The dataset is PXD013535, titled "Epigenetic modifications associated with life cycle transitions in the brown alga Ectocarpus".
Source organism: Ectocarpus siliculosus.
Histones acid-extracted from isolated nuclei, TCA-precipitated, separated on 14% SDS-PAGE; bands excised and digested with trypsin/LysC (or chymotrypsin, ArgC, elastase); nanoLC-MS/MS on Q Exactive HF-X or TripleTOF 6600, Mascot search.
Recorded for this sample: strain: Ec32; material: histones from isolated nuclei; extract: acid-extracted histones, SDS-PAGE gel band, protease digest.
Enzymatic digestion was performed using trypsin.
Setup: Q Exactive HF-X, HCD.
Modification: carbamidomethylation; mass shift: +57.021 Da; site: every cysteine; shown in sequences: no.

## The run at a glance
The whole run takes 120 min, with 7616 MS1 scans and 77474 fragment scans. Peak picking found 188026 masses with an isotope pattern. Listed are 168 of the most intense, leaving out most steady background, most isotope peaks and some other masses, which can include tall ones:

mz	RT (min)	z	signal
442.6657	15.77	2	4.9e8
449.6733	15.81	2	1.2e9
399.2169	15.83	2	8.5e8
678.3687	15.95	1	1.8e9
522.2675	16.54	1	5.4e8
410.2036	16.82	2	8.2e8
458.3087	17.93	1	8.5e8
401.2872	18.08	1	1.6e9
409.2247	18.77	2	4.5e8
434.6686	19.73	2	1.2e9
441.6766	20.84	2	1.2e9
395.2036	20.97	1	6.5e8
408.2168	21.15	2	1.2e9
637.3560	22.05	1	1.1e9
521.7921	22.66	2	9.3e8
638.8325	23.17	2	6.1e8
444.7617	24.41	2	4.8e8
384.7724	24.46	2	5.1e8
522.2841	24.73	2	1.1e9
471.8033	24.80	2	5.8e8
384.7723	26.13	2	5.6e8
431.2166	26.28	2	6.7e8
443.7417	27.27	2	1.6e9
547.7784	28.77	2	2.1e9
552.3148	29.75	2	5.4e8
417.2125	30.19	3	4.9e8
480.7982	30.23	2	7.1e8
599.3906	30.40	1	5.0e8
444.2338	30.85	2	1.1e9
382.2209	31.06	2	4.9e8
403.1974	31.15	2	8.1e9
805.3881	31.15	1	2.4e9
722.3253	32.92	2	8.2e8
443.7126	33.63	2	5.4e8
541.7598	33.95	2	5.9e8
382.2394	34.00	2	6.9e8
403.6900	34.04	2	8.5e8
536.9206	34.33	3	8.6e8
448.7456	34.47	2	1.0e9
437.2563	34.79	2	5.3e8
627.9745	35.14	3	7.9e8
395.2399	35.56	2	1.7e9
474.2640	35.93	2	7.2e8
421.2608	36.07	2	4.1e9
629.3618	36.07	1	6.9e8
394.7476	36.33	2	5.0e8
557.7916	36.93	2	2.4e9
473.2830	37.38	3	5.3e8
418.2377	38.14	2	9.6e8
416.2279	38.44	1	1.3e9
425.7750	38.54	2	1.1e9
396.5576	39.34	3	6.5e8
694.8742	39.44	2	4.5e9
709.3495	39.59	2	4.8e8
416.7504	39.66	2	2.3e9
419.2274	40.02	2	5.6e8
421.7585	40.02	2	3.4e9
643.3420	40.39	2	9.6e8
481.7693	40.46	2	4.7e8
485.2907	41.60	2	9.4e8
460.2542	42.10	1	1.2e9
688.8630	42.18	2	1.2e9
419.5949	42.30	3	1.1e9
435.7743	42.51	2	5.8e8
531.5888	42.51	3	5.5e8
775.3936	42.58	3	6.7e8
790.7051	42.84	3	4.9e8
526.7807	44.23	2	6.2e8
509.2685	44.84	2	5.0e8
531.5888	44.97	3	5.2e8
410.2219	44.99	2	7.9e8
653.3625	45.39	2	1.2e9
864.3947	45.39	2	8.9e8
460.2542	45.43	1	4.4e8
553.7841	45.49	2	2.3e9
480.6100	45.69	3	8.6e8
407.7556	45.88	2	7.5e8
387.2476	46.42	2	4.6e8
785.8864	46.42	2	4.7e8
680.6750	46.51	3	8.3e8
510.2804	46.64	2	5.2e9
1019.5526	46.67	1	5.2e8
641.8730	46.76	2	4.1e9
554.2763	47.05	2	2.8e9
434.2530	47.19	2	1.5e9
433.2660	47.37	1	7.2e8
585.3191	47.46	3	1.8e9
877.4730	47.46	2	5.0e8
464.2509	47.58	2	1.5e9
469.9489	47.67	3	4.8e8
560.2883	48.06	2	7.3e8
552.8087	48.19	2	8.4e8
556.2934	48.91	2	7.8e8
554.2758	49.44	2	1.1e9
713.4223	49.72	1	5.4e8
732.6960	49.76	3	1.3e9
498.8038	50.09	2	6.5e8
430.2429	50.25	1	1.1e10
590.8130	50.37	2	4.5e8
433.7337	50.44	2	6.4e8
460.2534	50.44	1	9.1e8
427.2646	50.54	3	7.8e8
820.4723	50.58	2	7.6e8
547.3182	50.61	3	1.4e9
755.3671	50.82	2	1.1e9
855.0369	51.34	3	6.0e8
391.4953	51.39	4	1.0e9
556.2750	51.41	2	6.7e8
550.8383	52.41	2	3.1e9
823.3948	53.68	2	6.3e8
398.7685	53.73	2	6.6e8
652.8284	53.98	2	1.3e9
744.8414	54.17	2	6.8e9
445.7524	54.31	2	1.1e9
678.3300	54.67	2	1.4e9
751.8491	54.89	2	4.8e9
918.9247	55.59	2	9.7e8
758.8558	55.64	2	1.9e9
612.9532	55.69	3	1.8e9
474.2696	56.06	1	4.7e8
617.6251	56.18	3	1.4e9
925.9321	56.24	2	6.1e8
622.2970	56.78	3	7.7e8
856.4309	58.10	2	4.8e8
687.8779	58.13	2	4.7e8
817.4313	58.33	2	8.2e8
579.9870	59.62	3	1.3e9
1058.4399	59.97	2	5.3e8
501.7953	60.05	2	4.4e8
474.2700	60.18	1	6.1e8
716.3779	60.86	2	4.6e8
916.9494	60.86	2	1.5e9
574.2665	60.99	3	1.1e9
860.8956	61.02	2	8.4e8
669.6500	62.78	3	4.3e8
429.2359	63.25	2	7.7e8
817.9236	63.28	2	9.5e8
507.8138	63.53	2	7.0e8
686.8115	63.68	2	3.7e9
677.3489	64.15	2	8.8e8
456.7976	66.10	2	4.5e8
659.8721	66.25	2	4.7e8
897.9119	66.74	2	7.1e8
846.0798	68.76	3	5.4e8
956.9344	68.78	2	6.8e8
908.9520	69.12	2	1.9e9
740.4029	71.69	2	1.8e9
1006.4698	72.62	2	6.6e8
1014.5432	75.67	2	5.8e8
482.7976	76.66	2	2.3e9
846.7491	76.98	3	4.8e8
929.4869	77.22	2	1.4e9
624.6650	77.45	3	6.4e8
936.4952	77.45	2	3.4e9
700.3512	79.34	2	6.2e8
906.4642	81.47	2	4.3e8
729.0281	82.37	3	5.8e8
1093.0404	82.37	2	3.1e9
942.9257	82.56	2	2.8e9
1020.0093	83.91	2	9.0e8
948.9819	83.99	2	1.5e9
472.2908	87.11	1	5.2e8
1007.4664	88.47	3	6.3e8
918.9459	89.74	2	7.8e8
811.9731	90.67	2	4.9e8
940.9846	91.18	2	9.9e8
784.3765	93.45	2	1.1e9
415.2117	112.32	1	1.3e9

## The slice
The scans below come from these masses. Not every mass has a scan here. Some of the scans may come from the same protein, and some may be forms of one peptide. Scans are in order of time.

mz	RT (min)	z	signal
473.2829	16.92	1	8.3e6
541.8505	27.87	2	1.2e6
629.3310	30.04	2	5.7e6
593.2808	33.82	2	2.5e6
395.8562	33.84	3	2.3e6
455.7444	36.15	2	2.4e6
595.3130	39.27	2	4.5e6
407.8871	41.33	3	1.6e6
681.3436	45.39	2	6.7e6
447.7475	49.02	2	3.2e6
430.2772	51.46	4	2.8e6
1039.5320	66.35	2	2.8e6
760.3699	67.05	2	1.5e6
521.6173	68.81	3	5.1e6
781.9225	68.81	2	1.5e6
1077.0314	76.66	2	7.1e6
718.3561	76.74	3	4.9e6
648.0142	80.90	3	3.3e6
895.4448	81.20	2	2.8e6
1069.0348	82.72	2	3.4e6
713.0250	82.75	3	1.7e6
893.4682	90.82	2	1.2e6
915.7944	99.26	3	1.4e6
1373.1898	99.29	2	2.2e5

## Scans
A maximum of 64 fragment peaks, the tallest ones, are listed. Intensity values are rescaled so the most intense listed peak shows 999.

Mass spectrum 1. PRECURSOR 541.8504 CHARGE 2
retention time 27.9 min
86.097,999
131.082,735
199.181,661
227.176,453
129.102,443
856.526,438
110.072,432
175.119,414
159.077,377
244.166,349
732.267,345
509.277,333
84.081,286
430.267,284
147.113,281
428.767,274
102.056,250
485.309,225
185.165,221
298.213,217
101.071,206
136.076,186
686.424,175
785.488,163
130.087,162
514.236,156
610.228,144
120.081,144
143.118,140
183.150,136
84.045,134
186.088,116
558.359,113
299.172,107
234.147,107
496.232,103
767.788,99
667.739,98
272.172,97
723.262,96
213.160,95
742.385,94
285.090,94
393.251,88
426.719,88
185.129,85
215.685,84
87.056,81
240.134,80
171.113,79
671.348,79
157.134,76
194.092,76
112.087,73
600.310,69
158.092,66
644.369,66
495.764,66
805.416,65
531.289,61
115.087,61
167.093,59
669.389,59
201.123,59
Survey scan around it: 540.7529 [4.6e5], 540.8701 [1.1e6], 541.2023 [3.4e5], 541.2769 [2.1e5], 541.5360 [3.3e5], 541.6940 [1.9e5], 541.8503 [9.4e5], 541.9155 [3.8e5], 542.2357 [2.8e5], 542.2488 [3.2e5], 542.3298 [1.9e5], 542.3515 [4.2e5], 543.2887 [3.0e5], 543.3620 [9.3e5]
Explained peaks: {"y1 +K": 147.113, "y2 +S": 234.147, "y4 +PV": 430.267, "y5 +K": 558.359, "y6 +Q": 686.424, "y7 +V": 785.488, "y7^2+": 393.251, "y8 +A": 856.526, "y8^2+": 428.767, "y9^2+ +L": 485.309, "b2 +IL": 227.176, "b3 +A": 298.213, "y1-H2O": 129.102, "y1-NH3": 130.087, "y6-NH3": 669.389, "a2": 199.181, "internal AVQ": 299.172, "imm(Q-NH3)": 84.045, "imm(K-NH3)": 84.081, "imm(L/I)": 86.097, "imm(Q)": 101.071}
Putative peptide: ILAVQKPVSK
Estimated probability: 99%
Source protein: Sup35, eukaryotic translation termination factor eRF3 (Sup35, D7G008)

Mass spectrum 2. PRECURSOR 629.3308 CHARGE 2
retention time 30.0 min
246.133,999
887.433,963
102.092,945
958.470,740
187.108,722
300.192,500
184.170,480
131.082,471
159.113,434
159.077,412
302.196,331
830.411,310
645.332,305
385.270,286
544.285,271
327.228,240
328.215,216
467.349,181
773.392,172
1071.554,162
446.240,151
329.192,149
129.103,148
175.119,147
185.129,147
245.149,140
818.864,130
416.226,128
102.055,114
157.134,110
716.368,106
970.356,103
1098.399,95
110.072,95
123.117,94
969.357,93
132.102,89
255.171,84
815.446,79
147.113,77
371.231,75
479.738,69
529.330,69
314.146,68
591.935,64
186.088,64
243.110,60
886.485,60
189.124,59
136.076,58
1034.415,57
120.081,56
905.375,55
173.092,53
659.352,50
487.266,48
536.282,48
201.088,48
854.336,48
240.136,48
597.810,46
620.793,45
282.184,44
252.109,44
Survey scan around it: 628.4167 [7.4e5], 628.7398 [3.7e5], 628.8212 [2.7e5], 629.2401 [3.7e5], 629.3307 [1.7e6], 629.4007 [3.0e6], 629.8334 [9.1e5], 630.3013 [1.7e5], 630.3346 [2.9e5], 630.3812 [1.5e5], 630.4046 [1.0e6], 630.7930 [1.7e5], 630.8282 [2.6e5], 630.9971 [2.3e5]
Explained peaks: {"y1 +R": 175.119, "y3 +PG": 329.192, "y4 +S": 416.226, "y5 +A": 487.266, "y6 +G": 544.285, "y7 +T": 645.332, "y8 +A": 716.368, "y9 +G": 773.392, "y10 +G": 830.411, "y11 +G": 887.433, "y12 +A": 958.470, "y12^2+": 479.738, "y13 +I": 1071.554, "y13^2+": 536.282, "b2 +SV": 187.108, "b3 +I": 300.192, "b4 +A": 371.231, "b3-H2O": 282.184, "a2": 159.113, "internal TG-CO": 131.082, "internal IA-CO": 157.134, "internal TG": 159.077, "internal AT": 173.092, "internal IA": 185.129, "internal AGG": 186.088, "internal AGGG": 243.110}
Putative peptide: SVIAGGGATGASPGR
Estimated probability: 99%
Source protein: Uncharacterized protein (Esi_0447_0004, D7G1C8)

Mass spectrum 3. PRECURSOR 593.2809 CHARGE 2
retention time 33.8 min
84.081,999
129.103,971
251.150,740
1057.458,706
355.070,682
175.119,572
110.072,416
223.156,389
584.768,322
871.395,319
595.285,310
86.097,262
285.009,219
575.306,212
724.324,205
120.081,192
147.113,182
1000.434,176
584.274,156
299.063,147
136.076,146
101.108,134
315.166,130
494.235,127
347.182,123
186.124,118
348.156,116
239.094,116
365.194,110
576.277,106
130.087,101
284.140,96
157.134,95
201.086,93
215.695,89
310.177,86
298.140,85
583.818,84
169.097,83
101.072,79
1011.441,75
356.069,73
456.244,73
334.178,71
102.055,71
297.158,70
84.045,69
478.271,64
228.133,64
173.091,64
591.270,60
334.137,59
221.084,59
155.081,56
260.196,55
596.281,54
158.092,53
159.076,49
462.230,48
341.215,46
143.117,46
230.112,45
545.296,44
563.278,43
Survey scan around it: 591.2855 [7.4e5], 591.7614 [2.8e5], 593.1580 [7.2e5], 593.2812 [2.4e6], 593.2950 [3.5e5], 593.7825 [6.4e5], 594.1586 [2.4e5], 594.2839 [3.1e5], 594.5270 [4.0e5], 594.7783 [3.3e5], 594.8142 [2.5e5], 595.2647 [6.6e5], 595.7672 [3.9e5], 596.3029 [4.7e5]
Explained peaks: {"y1 +R": 175.119, "y4 +GFD": 494.235, "y5 +T": 595.285, "y6 +E": 724.324, "y7 +F": 871.395, "y8 +E": 1000.434, "y9 +G": 1057.458, "b2 +KG": 186.124, "b3 +E": 315.166, "b4 +F": 462.230, "b5 +E": 591.270, "b9": 1011.441, "y1-NH3": 158.092, "b2-NH3": 169.097, "b3-H2O": 297.158, "a1": 101.108, "a5": 563.278, "prec-H2O^2+": 584.274, "prec-NH3^2+": 584.768, "internal GEF": 334.137, "imm(E-H2O)": 84.045, "imm(K-NH3)": 84.081, "imm(E)": 102.055, "imm(F)": 120.081}
Putative peptide: KGEFETGFDR
Estimated probability: 99%
Source protein: Sup35, eukaryotic translation termination factor eRF3 (Sup35, D7G008)

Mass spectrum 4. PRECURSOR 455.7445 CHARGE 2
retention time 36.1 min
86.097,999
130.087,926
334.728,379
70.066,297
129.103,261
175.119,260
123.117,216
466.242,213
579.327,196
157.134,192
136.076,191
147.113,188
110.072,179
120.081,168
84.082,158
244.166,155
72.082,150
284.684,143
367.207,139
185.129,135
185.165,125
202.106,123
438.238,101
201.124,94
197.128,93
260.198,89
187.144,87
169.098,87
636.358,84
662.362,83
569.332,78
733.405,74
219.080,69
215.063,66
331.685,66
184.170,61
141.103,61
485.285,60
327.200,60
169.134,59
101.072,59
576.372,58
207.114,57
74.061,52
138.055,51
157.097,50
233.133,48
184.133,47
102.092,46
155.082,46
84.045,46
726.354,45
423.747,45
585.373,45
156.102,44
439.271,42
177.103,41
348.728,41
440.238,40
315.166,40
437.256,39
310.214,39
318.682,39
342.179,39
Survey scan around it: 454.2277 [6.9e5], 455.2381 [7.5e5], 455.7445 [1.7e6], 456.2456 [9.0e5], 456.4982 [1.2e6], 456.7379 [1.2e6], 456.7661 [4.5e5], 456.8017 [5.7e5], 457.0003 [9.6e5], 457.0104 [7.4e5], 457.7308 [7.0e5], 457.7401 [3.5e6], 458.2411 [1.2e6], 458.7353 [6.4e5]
Explained peaks: {"y1 +R": 175.119, "y4 +GYA": 466.242, "y5 +L": 579.327, "y6 +M[+15.9949]": 726.354, "b2 +IA": 185.129, "y6-CH4SO": 662.362, "y7-CH4SO": 733.405, "a2": 157.134, "prec-CH4SO^2+": 423.747, "imm(L/I)": 86.097, "imm(Y)": 136.076}
Putative peptide: IAM[+15.9949]LGYAR
Estimated probability: 99%
Source protein: Uncharacterized protein (Esi_0447_0004, D7G1C8)

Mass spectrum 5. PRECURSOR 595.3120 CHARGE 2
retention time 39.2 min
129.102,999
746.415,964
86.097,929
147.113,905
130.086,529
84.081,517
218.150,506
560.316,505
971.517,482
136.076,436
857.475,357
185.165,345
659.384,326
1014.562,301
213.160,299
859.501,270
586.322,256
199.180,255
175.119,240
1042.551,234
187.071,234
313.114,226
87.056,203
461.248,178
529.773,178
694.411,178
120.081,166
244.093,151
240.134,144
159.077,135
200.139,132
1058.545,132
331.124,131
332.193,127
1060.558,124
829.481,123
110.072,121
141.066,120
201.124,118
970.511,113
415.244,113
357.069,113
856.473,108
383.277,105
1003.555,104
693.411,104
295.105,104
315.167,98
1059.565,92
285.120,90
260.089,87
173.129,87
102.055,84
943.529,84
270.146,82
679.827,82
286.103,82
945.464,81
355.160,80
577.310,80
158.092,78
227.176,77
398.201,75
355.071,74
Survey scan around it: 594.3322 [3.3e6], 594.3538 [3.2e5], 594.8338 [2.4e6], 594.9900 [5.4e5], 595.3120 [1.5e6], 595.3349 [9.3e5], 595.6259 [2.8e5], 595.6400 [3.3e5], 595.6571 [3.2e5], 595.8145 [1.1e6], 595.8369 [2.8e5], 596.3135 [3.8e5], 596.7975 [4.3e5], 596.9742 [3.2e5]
Explained peaks: {"y1 +R": 175.119, "y4 +NTA": 461.248, "y5 +V": 560.316, "y6 +V": 659.384, "y7 +S": 746.415, "y8 +L": 859.501, "y10 +GS": 1003.555, "b2 +AD": 187.071, "b3 +G": 244.093, "b4 +S": 331.124, "y1-NH3": 158.092, "b4-H2O": 313.114, "a2": 159.077, "internal DGS": 260.089, "internal VNT": 315.167, "imm(L/I)": 86.097, "imm(N)": 87.056}
Putative peptide: ADGSLSVVNTAR
Estimated probability: 99%
Source protein: Lipocalin/cytosolic fatty-acid binding domain-containing protein (Esi_0053_0039, D8LPQ3)

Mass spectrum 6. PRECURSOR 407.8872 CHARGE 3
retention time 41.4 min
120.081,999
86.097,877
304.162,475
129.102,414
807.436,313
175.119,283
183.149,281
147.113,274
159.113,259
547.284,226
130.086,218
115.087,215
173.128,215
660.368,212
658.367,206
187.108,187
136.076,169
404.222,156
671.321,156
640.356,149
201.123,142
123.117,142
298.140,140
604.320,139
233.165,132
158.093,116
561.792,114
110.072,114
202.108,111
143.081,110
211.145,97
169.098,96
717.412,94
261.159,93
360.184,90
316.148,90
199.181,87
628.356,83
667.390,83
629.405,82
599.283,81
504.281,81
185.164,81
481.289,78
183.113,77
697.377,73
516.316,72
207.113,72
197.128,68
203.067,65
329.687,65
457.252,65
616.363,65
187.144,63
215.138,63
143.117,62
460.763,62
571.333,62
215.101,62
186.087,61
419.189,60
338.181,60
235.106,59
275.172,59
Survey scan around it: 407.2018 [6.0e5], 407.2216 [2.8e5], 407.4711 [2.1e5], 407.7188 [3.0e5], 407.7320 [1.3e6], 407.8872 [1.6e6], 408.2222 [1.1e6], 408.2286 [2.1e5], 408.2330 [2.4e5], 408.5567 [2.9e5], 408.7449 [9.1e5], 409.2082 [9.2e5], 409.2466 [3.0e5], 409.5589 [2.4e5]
Explained peaks: {"y1 +R": 175.119, "y2 +E": 304.162, "y3 +D": 419.189, "y4 +K": 547.284, "y5 +I": 660.368, "y6 +F": 807.436, "y6^2+": 404.222, "y7^2+ +I": 460.763, "y8^2+ +S": 504.281, "y9^2+ +D": 561.792, "b2 +VD": 215.101, "y1-NH3": 158.093, "a2": 187.108, "internal SI-CO": 173.128, "internal SI-H2O": 183.113, "internal SI": 201.123, "internal DS": 203.067, "internal IF-CO": 233.165, "internal IF": 261.159, "internal DSI-H2O": 298.140, "internal DSI": 316.148, "imm(L/I)": 86.097, "imm(F)": 120.081}
Putative peptide: VDSIFIKDER
Estimated probability: 99%
Source protein: Sup35, eukaryotic translation termination factor eRF3 (Sup35, D7G008)

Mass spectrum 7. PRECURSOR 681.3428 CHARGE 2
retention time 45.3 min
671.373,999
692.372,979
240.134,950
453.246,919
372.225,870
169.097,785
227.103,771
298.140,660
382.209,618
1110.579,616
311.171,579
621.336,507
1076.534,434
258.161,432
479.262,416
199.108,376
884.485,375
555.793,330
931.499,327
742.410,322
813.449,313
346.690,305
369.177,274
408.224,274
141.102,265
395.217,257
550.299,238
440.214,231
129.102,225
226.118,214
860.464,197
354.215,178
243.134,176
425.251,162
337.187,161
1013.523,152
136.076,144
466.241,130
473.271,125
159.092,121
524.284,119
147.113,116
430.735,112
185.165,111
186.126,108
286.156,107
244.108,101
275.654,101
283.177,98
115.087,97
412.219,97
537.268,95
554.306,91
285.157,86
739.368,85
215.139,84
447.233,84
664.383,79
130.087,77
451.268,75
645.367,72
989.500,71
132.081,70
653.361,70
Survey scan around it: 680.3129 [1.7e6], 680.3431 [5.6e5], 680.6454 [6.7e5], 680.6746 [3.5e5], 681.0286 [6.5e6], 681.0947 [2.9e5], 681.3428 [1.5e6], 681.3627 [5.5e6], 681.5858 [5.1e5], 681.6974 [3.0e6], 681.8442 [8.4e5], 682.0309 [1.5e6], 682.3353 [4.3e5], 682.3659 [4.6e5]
Explained peaks: {"y4": 447.233, "y6 +VV": 645.367, "y10": 989.500, "y11 +S": 1076.534, "b2 +WV": 286.156, "a2": 258.161, "imm(W)": 159.092}
Putative peptide: WVSGATDVVGSQR
Estimated probability: 90%
Source protein: Uncharacterized protein (Esi_0447_0004, D7G1C8)

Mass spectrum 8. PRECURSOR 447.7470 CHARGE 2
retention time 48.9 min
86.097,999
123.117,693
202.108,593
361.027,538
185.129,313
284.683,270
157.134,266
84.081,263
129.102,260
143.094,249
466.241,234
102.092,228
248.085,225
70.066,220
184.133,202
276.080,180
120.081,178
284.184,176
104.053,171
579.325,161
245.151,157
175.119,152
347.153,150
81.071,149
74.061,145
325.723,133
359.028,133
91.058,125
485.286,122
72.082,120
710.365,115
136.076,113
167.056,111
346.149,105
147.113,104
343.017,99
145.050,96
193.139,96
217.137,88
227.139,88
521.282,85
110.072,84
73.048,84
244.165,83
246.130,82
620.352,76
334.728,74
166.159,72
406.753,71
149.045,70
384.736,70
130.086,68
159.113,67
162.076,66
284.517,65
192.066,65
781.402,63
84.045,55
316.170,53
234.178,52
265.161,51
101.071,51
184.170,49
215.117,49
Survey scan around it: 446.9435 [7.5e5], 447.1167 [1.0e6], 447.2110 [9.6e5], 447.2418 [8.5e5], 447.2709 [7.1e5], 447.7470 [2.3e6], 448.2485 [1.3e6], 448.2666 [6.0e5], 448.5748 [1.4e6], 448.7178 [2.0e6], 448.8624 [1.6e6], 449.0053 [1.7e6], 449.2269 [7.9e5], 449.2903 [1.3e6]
Relative to scan 4, this peptide measures about 16.00 Da lighter. The peaks in common include that scan's b2, y1, y4 and y5. Shifted by that mass: that scan's y6 to 710.365.
Explained peaks: {"y1 +R": 175.119, "y4 +GYA": 466.241, "y5 +L": 579.325, "y6 +M": 710.365, "y7 +A": 781.402, "b2 +IA": 185.129, "b3 +M": 316.170, "a2": 157.134, "imm(L/I)": 86.097, "imm(M)": 104.053, "imm(Y)": 136.076}
Putative peptide: IAMLGYAR
Estimated probability: 98%
Source protein: Uncharacterized protein (Esi_0447_0004, D7G1C8)

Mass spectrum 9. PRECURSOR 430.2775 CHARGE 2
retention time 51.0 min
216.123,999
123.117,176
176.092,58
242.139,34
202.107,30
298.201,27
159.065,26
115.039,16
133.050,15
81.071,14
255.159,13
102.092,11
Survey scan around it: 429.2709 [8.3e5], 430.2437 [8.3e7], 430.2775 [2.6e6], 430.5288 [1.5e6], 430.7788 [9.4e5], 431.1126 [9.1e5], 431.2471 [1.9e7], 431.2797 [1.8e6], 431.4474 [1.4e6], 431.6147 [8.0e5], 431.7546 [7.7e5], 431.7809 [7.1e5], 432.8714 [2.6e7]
Explained peaks: nothing assigned
Putative peptide: no confident match

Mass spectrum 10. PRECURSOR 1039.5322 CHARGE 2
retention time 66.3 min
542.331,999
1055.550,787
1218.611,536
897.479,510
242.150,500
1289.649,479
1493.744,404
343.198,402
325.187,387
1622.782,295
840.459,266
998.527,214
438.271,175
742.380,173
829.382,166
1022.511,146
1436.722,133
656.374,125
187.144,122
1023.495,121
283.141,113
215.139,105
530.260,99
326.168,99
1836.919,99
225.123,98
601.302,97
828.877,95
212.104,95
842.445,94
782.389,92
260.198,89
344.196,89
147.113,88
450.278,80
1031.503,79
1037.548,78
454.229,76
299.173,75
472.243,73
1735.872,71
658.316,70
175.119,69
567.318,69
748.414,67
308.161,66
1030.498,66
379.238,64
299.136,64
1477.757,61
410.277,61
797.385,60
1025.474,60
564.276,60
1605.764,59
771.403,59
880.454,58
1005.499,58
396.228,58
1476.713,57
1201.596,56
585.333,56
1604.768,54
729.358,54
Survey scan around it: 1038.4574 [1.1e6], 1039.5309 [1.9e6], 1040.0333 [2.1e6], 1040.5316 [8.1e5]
Explained peaks: {"y1 +K": 147.113, "y2 +L": 260.198, "y5 +PGQ": 542.331, "y6 +N": 656.374, "y8 +PS": 840.459, "y9 +G": 897.479, "y10 +T": 998.527, "y11 +G": 1055.550, "y12 +Y": 1218.611, "y13 +A": 1289.649, "y14 +F": 1436.722, "y15 +G": 1493.744, "y16 +E": 1622.782, "y17 +I": 1735.872, "y18 +T": 1836.919, "b2 +LQ": 242.150, "b3 +T": 343.198, "y9-NH3": 880.454, "y11-H2O": 1037.548, "y12-NH3": 1201.596, "y12-NH3^2+": 601.302, "y15-NH3": 1476.713, "y16-H2O": 1604.768, "y16-NH3": 1605.764, "b2-NH3": 225.123, "b3-H2O": 325.187, "b3-NH3": 326.168, "b4-H2O": 438.271, "b5-H2O": 567.318, "b7-H2O": 771.403, "b8-H2O": 842.445, "b9-H2O": 1005.499, "internal TI-CO": 187.144, "internal NP": 212.104, "internal TI": 215.139, "internal PGQ": 283.141, "internal PSN": 299.136, "internal GQL": 299.173, "internal PGQL": 396.228, "internal QTIE": 472.243}
Putative peptide: LQTIEGFAYGTGPSNPGQLK
Estimated probability: 99%
Source protein: Lipocalin/cytosolic fatty-acid binding domain-containing protein (Esi_0053_0039, D8LPQ3)

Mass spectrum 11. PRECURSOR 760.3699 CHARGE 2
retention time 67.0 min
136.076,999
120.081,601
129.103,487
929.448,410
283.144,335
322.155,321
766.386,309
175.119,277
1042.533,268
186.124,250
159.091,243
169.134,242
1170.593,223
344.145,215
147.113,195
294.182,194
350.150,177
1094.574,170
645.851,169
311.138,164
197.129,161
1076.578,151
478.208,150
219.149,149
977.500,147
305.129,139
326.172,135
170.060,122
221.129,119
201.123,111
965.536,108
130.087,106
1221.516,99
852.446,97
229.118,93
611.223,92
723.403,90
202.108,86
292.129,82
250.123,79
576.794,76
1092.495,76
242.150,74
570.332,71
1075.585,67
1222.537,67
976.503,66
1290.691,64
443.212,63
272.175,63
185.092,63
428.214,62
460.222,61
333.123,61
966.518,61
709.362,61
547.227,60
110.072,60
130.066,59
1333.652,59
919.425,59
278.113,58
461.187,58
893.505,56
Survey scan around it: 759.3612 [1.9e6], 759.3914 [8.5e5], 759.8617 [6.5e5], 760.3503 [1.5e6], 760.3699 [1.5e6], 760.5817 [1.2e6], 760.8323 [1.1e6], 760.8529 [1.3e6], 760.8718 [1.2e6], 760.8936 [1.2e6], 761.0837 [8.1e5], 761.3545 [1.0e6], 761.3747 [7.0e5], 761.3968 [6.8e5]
Explained peaks: {"y1 +R": 175.119, "y6": 709.362, "y7 +G": 766.386, "y8 +Y": 929.448, "y9 +L": 1042.533, "y10 +Q": 1170.593, "y11 +Y": 1333.652, "b2 +WY": 350.150, "b3 +Q": 478.208, "y10-H2O^2+": 576.794, "b3-NH3": 461.187, "a2": 322.155, "internal QL": 242.150, "internal YQ": 292.129, "imm(F)": 120.081, "imm(Y)": 136.076, "imm(W)": 159.091}
Putative peptide: WYQLYGNTFTAR
Estimated probability: 99%
Source protein: Lipocalin/cytosolic fatty-acid binding domain-containing protein (Esi_0053_0039, D8LPQ3)

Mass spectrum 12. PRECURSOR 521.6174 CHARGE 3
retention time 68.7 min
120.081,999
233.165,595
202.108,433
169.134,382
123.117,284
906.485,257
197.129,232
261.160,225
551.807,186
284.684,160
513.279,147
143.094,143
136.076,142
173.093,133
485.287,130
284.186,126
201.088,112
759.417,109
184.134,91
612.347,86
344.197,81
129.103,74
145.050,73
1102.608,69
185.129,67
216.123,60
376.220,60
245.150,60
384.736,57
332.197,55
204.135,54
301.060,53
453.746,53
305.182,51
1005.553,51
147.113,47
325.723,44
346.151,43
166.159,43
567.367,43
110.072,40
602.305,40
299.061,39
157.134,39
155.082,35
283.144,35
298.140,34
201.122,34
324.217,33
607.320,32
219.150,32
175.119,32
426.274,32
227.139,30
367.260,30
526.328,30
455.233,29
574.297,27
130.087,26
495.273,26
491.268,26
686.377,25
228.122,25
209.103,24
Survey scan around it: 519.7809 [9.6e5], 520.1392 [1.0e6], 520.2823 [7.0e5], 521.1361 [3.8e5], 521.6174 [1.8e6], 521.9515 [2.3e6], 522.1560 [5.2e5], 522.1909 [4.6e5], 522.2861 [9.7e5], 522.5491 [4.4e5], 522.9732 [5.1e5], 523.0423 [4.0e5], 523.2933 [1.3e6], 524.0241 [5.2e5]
Explained peaks: {"y1 +K": 147.113, "y2 +G": 204.135, "y3 +T": 305.182, "y4 +A": 376.220, "y5 +H": 513.279, "y6 +V": 612.347, "y7 +F": 759.417, "y8 +F": 906.485, "y8^2+": 453.746, "y9 +V": 1005.553, "y10 +P": 1102.608, "y10^2+": 551.807, "b2 +FL": 261.160, "b3 +A": 332.197, "y1-H2O": 129.103, "y1-NH3": 130.087, "y5-H2O": 495.273, "y11-H2O^2+": 607.320, "a2": 233.165, "internal AT-H2O": 155.082, "internal LA-CO": 157.134, "internal PV-CO": 169.134, "internal AT": 173.093, "internal LA": 185.129, "internal PV": 197.129, "internal AE": 201.088, "internal HA": 209.103, "internal AEP": 298.140, "internal PVF": 344.197, "internal PVFF": 491.268, "imm(H)": 110.072, "imm(F)": 120.081}
Putative peptide: FLAEPVFFVHATGK
Estimated probability: 99%
Source protein: Uncharacterized protein (Esi_0447_0004, D7G1C8)

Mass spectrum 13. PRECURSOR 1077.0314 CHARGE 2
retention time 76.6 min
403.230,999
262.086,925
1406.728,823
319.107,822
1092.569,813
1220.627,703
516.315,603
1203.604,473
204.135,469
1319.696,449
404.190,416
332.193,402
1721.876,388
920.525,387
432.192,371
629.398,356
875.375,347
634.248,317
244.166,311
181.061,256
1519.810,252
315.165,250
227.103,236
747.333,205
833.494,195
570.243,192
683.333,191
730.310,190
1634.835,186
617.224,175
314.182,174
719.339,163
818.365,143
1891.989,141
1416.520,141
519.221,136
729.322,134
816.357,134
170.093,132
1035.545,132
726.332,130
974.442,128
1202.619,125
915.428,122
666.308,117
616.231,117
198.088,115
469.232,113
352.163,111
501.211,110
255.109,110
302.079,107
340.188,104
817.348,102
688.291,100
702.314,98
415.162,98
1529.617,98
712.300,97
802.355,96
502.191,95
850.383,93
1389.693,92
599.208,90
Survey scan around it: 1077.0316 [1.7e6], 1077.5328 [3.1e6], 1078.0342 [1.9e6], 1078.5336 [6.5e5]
Explained peaks: {"y2 +GK": 204.135, "y3 +Q": 332.193, "y4 +A": 403.230, "y5 +L": 516.315, "y6 +L": 629.398, "y8 +GF": 833.494, "y9 +S": 920.525, "y10 +D": 1035.545, "y11 +G": 1092.569, "y12 +Q": 1220.627, "y13 +V": 1319.696, "y14 +S": 1406.728, "y15 +L": 1519.810, "y16 +D": 1634.835, "y17 +S": 1721.876, "y19 +GL": 1891.989, "b2 +NM[+15.9949]": 262.086, "b3 +G": 319.107, "b4 +L": 432.192, "b5 +S": 519.221, "b6 +D": 634.248, "b7 +L": 747.333, "y3-H2O": 314.182, "y3-NH3": 315.165, "y12-H2O": 1202.619, "y12-NH3": 1203.604, "y14-NH3": 1389.693, "b2-CH4SO": 198.088, "b3-CH4SO": 255.109, "b3-NH3": 302.079, "b4-NH3": 415.162, "b5-H2O": 501.211, "b6-NH3": 617.224, "b7-CH4SO": 683.333, "b7-H2O": 729.322, "b7-NH3": 730.310, "b8-H2O": 816.357, "b9-H2O": 915.428, "a7": 719.339}
Putative peptide: NM[+15.9949]GLSDLSVQGDSGFLLAQGK
Estimated probability: 99%
Source protein: Uncharacterized protein (Esi_0023_0085, D8LIW8)

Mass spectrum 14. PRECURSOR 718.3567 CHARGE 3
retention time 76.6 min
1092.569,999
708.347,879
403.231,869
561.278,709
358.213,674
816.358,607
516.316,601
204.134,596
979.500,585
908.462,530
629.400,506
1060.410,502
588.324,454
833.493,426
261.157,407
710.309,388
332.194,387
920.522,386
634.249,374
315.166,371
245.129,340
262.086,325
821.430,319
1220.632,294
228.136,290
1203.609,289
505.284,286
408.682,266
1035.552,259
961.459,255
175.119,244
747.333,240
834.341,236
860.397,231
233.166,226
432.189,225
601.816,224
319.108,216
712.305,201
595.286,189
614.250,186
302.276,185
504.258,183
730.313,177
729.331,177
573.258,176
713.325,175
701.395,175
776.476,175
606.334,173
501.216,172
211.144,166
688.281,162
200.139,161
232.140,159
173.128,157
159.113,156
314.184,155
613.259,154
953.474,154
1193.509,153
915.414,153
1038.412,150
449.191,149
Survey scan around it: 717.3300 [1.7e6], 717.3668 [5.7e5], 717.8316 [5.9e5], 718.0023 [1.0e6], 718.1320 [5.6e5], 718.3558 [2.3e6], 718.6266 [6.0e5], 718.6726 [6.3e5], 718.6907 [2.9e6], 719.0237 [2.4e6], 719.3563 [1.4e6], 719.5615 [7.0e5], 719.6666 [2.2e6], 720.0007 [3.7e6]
The same neutral mass as scan 13, at another charge and at about the same time. The peaks in common include that scan's y4, y5, y6, y8, y9, y10, y11 and y12.
Explained peaks: {"y2 +GK": 204.134, "y3 +Q": 332.194, "y4 +A": 403.231, "y5 +L": 516.316, "y6 +L": 629.400, "y7 +F": 776.476, "y8 +G": 833.493, "y9 +S": 920.522, "y10 +D": 1035.552, "y11 +G": 1092.569, "y12 +Q": 1220.632, "b2 +NM[+15.9949]": 262.086, "b3 +G": 319.108, "b4 +L": 432.189, "b6 +SD": 634.249, "b7 +L": 747.333, "y3-H2O": 314.184, "y3-NH3": 315.166, "y12-NH3": 1203.609, "y12-H2O^2+": 601.816, "b5-H2O": 501.216, "b7-H2O": 729.331, "b7-NH3": 730.313, "b8-H2O": 816.358, "b9-H2O": 915.414, "internal VQ-CO": 200.139, "internal VQ": 228.136}
Putative peptide: NM[+15.9949]GLSDLSVQGDSGFLLAQGK
Estimated probability: 99%
Source protein: Uncharacterized protein (Esi_0023_0085, D8LIW8)

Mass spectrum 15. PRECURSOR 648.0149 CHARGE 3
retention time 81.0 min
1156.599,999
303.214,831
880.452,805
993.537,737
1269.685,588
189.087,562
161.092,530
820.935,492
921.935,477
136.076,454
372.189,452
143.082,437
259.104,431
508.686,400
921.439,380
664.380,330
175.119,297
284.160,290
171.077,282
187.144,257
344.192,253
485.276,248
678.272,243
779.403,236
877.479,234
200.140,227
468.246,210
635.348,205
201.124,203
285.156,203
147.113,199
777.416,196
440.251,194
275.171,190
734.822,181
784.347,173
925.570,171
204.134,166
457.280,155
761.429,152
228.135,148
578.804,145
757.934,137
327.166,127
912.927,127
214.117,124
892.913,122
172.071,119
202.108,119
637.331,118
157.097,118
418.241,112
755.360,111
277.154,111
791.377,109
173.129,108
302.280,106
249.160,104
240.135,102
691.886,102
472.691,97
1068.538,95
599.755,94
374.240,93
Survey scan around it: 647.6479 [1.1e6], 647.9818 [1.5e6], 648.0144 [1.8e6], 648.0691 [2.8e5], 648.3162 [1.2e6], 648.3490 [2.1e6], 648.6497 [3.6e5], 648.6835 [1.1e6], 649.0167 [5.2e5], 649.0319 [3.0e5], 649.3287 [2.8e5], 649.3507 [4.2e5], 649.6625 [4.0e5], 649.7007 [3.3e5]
Explained peaks: {"y1 +R": 175.119, "y2 +K": 303.214, "y3 +D": 418.241, "y5 +FV": 664.380, "y6 +D": 779.403, "y7 +T": 880.452, "y8 +L": 993.537, "y9 +Y": 1156.599, "y9^2+": 578.804, "y10 +L": 1269.685, "y10^2+": 635.348, "y11^2+ +I": 691.886, "y13^2+ +GN": 777.416, "y14^2+ +S": 820.935, "y15^2+ +L": 877.479, "b2 +ST": 189.087, "b2-H2O": 171.077, "b3-H2O": 284.160, "a2": 161.092, "internal GN": 172.071, "internal LS-CO": 173.129, "internal NI-CO": 200.140, "internal LS": 201.124, "internal NI": 228.135, "internal LY-CO": 249.160, "internal SGN": 259.104, "internal LY": 277.154, "internal GNI": 285.156, "internal LSGN": 372.189, "imm(Y)": 136.076}
Putative peptide: STLSGNILYLTDFVDKR
Estimated probability: 99%
Source protein: Sup35, eukaryotic translation termination factor eRF3 (Sup35, D7G008)

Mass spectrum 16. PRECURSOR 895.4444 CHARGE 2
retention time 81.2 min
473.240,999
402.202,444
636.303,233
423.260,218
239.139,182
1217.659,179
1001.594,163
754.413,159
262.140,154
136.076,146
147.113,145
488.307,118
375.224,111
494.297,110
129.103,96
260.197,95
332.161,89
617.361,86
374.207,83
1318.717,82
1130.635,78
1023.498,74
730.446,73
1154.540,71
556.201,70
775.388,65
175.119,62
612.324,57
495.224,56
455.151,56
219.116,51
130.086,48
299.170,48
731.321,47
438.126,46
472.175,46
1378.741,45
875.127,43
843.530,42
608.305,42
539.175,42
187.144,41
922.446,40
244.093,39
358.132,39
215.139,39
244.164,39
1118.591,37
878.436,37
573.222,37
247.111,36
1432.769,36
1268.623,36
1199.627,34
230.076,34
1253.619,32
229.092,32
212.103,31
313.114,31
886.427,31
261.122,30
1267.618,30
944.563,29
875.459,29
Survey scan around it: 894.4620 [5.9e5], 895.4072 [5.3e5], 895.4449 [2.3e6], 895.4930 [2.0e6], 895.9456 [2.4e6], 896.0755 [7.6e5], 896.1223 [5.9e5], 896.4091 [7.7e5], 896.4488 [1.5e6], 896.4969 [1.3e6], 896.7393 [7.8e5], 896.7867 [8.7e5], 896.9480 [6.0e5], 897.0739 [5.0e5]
Explained peaks: {"y1 +K": 147.113, "y2 +D": 262.140, "y3 +L": 375.224, "y4 +L": 488.307, "y5 +E": 617.361, "y6 +L": 730.446, "y7 +L": 843.530, "y8 +T": 944.563, "y9 +G": 1001.594, "y10 +E": 1130.635, "y11 +S": 1217.659, "y12 +T": 1318.717, "y13 +N": 1432.769, "b3 +AGD": 244.093, "b4 +N": 358.132, "b5 +N": 472.175, "b6 +T": 573.222, "y1-H2O": 129.103, "y1-NH3": 130.086, "b5-NH3": 455.151, "b6-NH3": 556.201, "prec-H2O^2+": 886.427}
Putative peptide: AGDNNTSEGTLLELLDK
Estimated probability: 99%
Source protein: Sup35, eukaryotic translation termination factor eRF3 (Sup35, D7G008)

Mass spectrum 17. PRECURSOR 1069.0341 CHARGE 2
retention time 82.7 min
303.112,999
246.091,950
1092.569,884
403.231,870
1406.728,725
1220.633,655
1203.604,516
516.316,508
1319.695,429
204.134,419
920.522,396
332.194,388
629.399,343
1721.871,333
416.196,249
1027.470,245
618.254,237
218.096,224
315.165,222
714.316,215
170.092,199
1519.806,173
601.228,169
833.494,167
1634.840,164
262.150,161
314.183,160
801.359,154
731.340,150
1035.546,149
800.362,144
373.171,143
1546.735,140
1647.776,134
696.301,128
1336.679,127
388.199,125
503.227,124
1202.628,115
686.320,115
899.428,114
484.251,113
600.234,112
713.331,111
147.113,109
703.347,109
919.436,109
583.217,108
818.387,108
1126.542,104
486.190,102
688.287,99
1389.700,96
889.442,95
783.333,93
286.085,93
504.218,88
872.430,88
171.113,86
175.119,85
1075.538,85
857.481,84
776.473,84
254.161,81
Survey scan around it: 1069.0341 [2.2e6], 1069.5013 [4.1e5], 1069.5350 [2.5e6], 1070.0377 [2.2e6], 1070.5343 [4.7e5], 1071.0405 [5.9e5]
Compared with scan 13, the neutral mass is about 15.99 Da lighter. Shared peaks include scan 13's y10, y11, y12, y13, y14, y15, y16 and y17. Shifted by that mass: scan 13's b2 to 246.091, b3 to 303.112, b4 to 416.196, b5 to 503.227, b6 to 618.254.
Explained peaks: {"y1 +K": 147.113, "y2 +G": 204.134, "y3 +Q": 332.194, "y4 +A": 403.231, "y5 +L": 516.316, "y6 +L": 629.399, "y7 +F": 776.473, "y8 +G": 833.494, "y9 +S": 920.522, "y10 +D": 1035.546, "y11 +G": 1092.569, "y12 +Q": 1220.633, "y13 +V": 1319.695, "y14 +S": 1406.728, "y15 +L": 1519.806, "y16 +D": 1634.840, "y17 +S": 1721.871, "b2 +NM": 246.091, "b3 +G": 303.112, "b4 +L": 416.196, "b5 +S": 503.227, "b6 +D": 618.254, "b7 +L": 731.340, "y3-H2O": 314.183, "y3-NH3": 315.165, "y11-NH3": 1075.538, "y12-H2O": 1202.628, "y12-NH3": 1203.604, "y14-NH3": 1389.700, "b3-NH3": 286.085, "b6-NH3": 601.228, "b7-H2O": 713.331, "b7-NH3": 714.316, "b8-H2O": 800.362, "b9-H2O": 899.428, "a2": 218.096, "a4": 388.199, "a7": 703.347, "internal GL": 171.113, "internal GLSD": 373.171}
Putative peptide: NMGLSDLSVQGDSGFLLAQGK
Estimated probability: 99%
Source protein: Uncharacterized protein (Esi_0023_0085, D8LIW8)

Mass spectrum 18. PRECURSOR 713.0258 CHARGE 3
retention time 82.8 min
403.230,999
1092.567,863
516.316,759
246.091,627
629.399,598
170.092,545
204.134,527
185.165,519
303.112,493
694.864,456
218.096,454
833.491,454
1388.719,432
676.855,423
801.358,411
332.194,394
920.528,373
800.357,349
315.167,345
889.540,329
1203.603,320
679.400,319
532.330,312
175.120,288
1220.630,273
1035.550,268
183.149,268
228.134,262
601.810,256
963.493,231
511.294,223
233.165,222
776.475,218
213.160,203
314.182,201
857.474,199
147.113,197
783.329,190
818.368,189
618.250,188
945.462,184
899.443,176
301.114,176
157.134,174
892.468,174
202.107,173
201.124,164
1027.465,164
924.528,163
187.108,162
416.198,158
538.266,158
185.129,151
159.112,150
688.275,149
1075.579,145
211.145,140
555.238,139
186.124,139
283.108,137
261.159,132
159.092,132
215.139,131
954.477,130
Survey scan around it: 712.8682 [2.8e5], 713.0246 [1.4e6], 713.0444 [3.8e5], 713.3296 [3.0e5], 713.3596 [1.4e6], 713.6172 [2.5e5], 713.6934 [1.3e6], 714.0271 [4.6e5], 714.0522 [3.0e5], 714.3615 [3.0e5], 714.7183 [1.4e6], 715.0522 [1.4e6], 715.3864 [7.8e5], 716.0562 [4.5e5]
Same neutral mass as scan 17, at another charge and at about the same time. Shared peaks include scan 17's y5, y6, y7, y8, y9, y10, y11 and y12.
Explained peaks: {"y1 +K": 147.113, "y2 +G": 204.134, "y3 +Q": 332.194, "y4 +A": 403.230, "y5 +L": 516.316, "y6 +L": 629.399, "y7 +F": 776.475, "y8 +G": 833.491, "y9 +S": 920.528, "y10 +D": 1035.550, "y11 +G": 1092.567, "y12 +Q": 1220.630, "b2 +NM": 246.091, "b3 +G": 303.112, "b4 +L": 416.198, "b6 +SD": 618.250, "b8 +LS": 818.368, "y2-H2O": 186.124, "y2-NH3": 187.108, "y3-H2O": 314.182, "y3-NH3": 315.167, "y11-NH3^2+": 538.266, "y12-NH3": 1203.603, "y12-H2O^2+": 601.810, "y14-H2O": 1388.719, "y14-H2O^2+": 694.864, "b8-H2O": 800.357, "b8-NH3": 801.358, "b9-H2O": 899.443, "a2": 218.096, "internal LA-CO": 157.134, "internal LA": 185.129, "internal LS": 201.124, "internal VQ": 228.134, "internal FL-CO": 233.165, "internal FL": 261.159, "internal QGD": 301.114}
Putative peptide: NMGLSDLSVQGDSGFLLAQGK
Estimated probability: 99%
Source protein: Uncharacterized protein (Esi_0023_0085, D8LIW8)

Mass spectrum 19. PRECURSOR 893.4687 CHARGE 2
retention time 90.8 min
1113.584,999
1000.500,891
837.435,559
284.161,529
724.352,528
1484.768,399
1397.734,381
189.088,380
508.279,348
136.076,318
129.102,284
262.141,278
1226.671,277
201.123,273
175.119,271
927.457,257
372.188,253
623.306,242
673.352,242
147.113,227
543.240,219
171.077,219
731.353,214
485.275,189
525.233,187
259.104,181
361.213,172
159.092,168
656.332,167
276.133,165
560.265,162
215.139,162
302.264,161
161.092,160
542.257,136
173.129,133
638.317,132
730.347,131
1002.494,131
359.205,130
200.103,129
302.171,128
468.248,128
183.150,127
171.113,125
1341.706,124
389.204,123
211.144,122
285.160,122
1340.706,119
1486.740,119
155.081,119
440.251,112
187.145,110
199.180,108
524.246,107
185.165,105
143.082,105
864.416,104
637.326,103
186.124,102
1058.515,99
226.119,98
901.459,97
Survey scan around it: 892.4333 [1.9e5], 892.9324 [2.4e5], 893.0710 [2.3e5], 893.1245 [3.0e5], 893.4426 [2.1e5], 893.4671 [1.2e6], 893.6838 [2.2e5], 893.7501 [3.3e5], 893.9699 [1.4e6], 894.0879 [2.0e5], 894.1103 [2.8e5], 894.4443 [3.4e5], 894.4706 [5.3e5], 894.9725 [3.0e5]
Compared with scan 15, this peptide measures about 156.10 Da lighter. The peaks in common include that scan's b2. Shifted by that mass: that scan's y2 to 147.113 (y1 here), y3 to 262.141 (y2 here), y5 to 508.279 (y4 here), y6 to 623.306 (y5 here), y7 to 724.352 (y6 here).
Explained peaks: {"y1 +K": 147.113, "y2 +D": 262.141, "y3 +V": 361.213, "y4 +F": 508.279, "y5 +D": 623.306, "y6 +T": 724.352, "y7 +L": 837.435, "y8 +Y": 1000.500, "y9 +L": 1113.584, "y10 +I": 1226.671, "y11 +N": 1340.706, "y12 +G": 1397.734, "y13 +S": 1484.768, "b2 +ST": 189.088, "b3 +L": 302.171, "b4 +S": 389.204, "b6 +GN": 560.265, "b7 +I": 673.352, "y1-H2O": 129.102, "b2-H2O": 171.077, "b3-H2O": 284.161, "b6-H2O": 542.257, "b6-NH3": 543.240, "b7-NH3": 656.332, "a2": 161.092, "internal LS-CO": 173.129, "internal TL-CO": 187.145, "internal LS": 201.123, "internal TL": 215.139, "internal SGN": 259.104, "internal LSGN": 372.188, "imm(Y)": 136.076, "y11 isotope": 1341.706}
Putative peptide: STLSGNILYLTDFVDK
Estimated probability: 99%
Source protein: Sup35, eukaryotic translation termination factor eRF3 (Sup35, D7G008)

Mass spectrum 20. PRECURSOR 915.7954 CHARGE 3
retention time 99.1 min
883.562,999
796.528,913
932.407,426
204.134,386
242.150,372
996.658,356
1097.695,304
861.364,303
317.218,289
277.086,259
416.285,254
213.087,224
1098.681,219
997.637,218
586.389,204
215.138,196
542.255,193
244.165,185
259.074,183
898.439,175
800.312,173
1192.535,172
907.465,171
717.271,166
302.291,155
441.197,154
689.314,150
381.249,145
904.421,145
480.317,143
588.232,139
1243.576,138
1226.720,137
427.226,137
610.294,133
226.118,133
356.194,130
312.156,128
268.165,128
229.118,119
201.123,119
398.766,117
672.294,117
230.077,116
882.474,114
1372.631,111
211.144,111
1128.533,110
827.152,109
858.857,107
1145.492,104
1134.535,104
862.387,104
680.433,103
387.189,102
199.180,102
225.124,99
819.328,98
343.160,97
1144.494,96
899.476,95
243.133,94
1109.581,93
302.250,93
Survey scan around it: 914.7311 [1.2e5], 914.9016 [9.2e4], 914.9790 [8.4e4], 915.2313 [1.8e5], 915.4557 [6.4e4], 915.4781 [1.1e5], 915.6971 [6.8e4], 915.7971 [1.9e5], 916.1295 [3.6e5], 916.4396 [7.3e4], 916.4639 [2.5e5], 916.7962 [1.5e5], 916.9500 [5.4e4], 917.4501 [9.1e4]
Explained peaks: {"y2 +GK": 204.134, "y3 +L": 317.218, "y4 +V": 416.285, "y6 +GL": 586.389, "y8 +PL": 796.528, "y8^2+": 398.766, "y9 +S": 883.562, "y10 +L": 996.658, "y11 +T": 1097.695, "y12 +E": 1226.720, "b2 +IQ": 242.150, "b3 +N": 356.194, "b4 +A": 427.226, "b5 +D": 542.255, "b6 +F": 689.314, "b8 +GD": 861.364, "b9 +A": 932.407, "b11 +PD": 1144.494, "b12 +V": 1243.576, "b2-NH3": 225.124, "b6-NH3": 672.294, "internal LS": 201.123, "internal PL": 211.144, "internal PD": 213.087, "internal TL": 215.138, "internal VE": 229.118, "internal EM[+15.9949]-H2O": 259.074, "internal PLG": 268.165, "internal EM[+15.9949]": 277.086, "internal PDV": 312.156, "internal PLGL": 381.249, "internal PDVE": 441.197, "internal PLGLV": 480.317, "internal PDVEM[+15.9949]": 588.232, "internal PDVEM[+15.9949]E": 717.271, "b11 isotope": 1145.492}
Putative peptide: IQNADFGDAPDVEM[+15.9949]ETLSPLGLVLGK
Estimated probability: 99%
Source protein: Uncharacterized protein (Esi_0447_0004, D7G1C8)

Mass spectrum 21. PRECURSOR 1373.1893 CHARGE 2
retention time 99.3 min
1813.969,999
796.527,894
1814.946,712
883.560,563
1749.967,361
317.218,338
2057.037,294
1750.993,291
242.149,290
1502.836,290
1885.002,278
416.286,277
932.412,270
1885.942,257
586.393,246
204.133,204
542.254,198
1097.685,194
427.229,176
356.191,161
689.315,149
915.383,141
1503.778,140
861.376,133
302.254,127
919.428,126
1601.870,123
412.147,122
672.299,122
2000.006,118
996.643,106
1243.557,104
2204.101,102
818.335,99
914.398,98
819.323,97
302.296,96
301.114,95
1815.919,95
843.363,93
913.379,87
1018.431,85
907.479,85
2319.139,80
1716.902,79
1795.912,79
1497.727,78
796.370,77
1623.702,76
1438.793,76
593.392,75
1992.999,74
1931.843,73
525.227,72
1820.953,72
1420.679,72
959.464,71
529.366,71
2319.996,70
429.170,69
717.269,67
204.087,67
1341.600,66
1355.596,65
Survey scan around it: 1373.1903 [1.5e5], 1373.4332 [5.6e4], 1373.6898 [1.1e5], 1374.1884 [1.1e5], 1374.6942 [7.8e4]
The same neutral mass as scan 20, in a different charge state and at about the same time. The peaks in common include that scan's y2, y3, y4, y6, y8, y9, y10 and y11.
Explained peaks: {"y2 +GK": 204.133, "y3 +L": 317.218, "y4 +V": 416.286, "y5 +L": 529.366, "y6 +G": 586.393, "y8 +PL": 796.527, "y9 +S": 883.560, "y10 +L": 996.643, "y11 +T": 1097.685, "y15": 1601.870, "y16 +D": 1716.902, "y17 +P": 1813.969, "y17^2+": 907.479, "y18 +A": 1885.002, "y19 +D": 2000.006, "y20 +G": 2057.037, "y21 +F": 2204.101, "y22 +D": 2319.139, "b2 +IQ": 242.149, "b3 +N": 356.191, "b4 +A": 427.229, "b5 +D": 542.254, "b6 +F": 689.315, "b8 +GD": 861.376, "b9 +A": 932.412, "b12 +PDV": 1243.557, "y17-CH4SO": 1749.967, "b5-NH3": 525.227, "b6-NH3": 672.299, "b8-H2O": 843.363, "b9-H2O": 914.398, "b9-NH3": 915.383, "b18-H2O": 1931.843, "internal NAD": 301.114, "internal QNAD": 429.170, "internal PDVEM[+15.9949]E": 717.269}
Putative peptide: IQNADFGDAPDVEM[+15.9949]ETLSPLGLVLGK
Estimated probability: 99%
Source protein: Uncharacterized protein (Esi_0447_0004, D7G1C8)

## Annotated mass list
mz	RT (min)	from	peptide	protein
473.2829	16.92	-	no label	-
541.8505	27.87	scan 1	ILAVQKPVSK	Sup35
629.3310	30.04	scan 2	SVIAGGGATGASPGR	Uncharacterized protein (D7G1C8)
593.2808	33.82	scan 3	KGEFETGFDR	Sup35
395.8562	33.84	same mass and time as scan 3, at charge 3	KGEFETGFDR	Sup35
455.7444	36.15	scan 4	IAM[+15.9949]LGYAR	Uncharacterized protein (D7G1C8)
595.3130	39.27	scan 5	ADGSLSVVNTAR	Lipocalin/cytosolic fatty-acid binding domain-containing protein (D8LPQ3)
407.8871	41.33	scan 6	VDSIFIKDER	Sup35
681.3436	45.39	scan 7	WVSGATDVVGSQR	Uncharacterized protein (D7G1C8)
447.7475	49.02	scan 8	IAMLGYAR	Uncharacterized protein (D7G1C8)
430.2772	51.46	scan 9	no label	-
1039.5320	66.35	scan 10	LQTIEGFAYGTGPSNPGQLK	Lipocalin/cytosolic fatty-acid binding domain-containing protein (D8LPQ3)
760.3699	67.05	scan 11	WYQLYGNTFTAR	Lipocalin/cytosolic fatty-acid binding domain-containing protein (D8LPQ3)
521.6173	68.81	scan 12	FLAEPVFFVHATGK	Uncharacterized protein (D7G1C8)
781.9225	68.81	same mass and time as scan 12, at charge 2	FLAEPVFFVHATGK	Uncharacterized protein (D7G1C8)
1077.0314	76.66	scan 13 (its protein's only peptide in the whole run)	NM[+15.9949]GLSDLSVQGDSGFLLAQGK	Uncharacterized protein (D8LIW8) (rests on one peptide)
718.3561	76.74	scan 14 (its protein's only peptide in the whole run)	NM[+15.9949]GLSDLSVQGDSGFLLAQGK	Uncharacterized protein (D8LIW8) (rests on one peptide)
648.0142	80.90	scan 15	STLSGNILYLTDFVDKR	Sup35
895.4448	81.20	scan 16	AGDNNTSEGTLLELLDK	Sup35
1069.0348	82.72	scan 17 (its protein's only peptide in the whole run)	NMGLSDLSVQGDSGFLLAQGK	Uncharacterized protein (D8LIW8) (rests on one peptide)
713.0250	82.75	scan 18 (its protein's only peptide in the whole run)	NMGLSDLSVQGDSGFLLAQGK	Uncharacterized protein (D8LIW8) (rests on one peptide)
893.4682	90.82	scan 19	STLSGNILYLTDFVDK	Sup35
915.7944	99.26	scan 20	IQNADFGDAPDVEM[+15.9949]ETLSPLGLVLGK	Uncharacterized protein (D7G1C8)
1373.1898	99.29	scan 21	IQNADFGDAPDVEM[+15.9949]ETLSPLGLVLGK	Uncharacterized protein (D7G1C8)

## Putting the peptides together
- Scans 1, 3, 6, 15, 16 and 19: 6 peptides of Sup35, eukaryotic translation termination factor eRF3 (Sup35, D7G008). These scans cover residues 243-259, 342-351, 443-459, 512-521 and 660-669 of its 669 residues.
- Scans 2, 4, 7, 8, 12, 20 and 21: 5 peptides of Uncharacterized protein (Esi_0447_0004, D7G1C8). These scans cover residues 403-415, 423-445, 470-495 and 550-563 of its 609 residues.
- Scans 5, 10 and 11: 3 peptides of Lipocalin/cytosolic fatty-acid binding domain-containing protein (Esi_0053_0039, D8LPQ3). These scans cover residues 32-43, 79-98 and 301-312 of its 594 residues.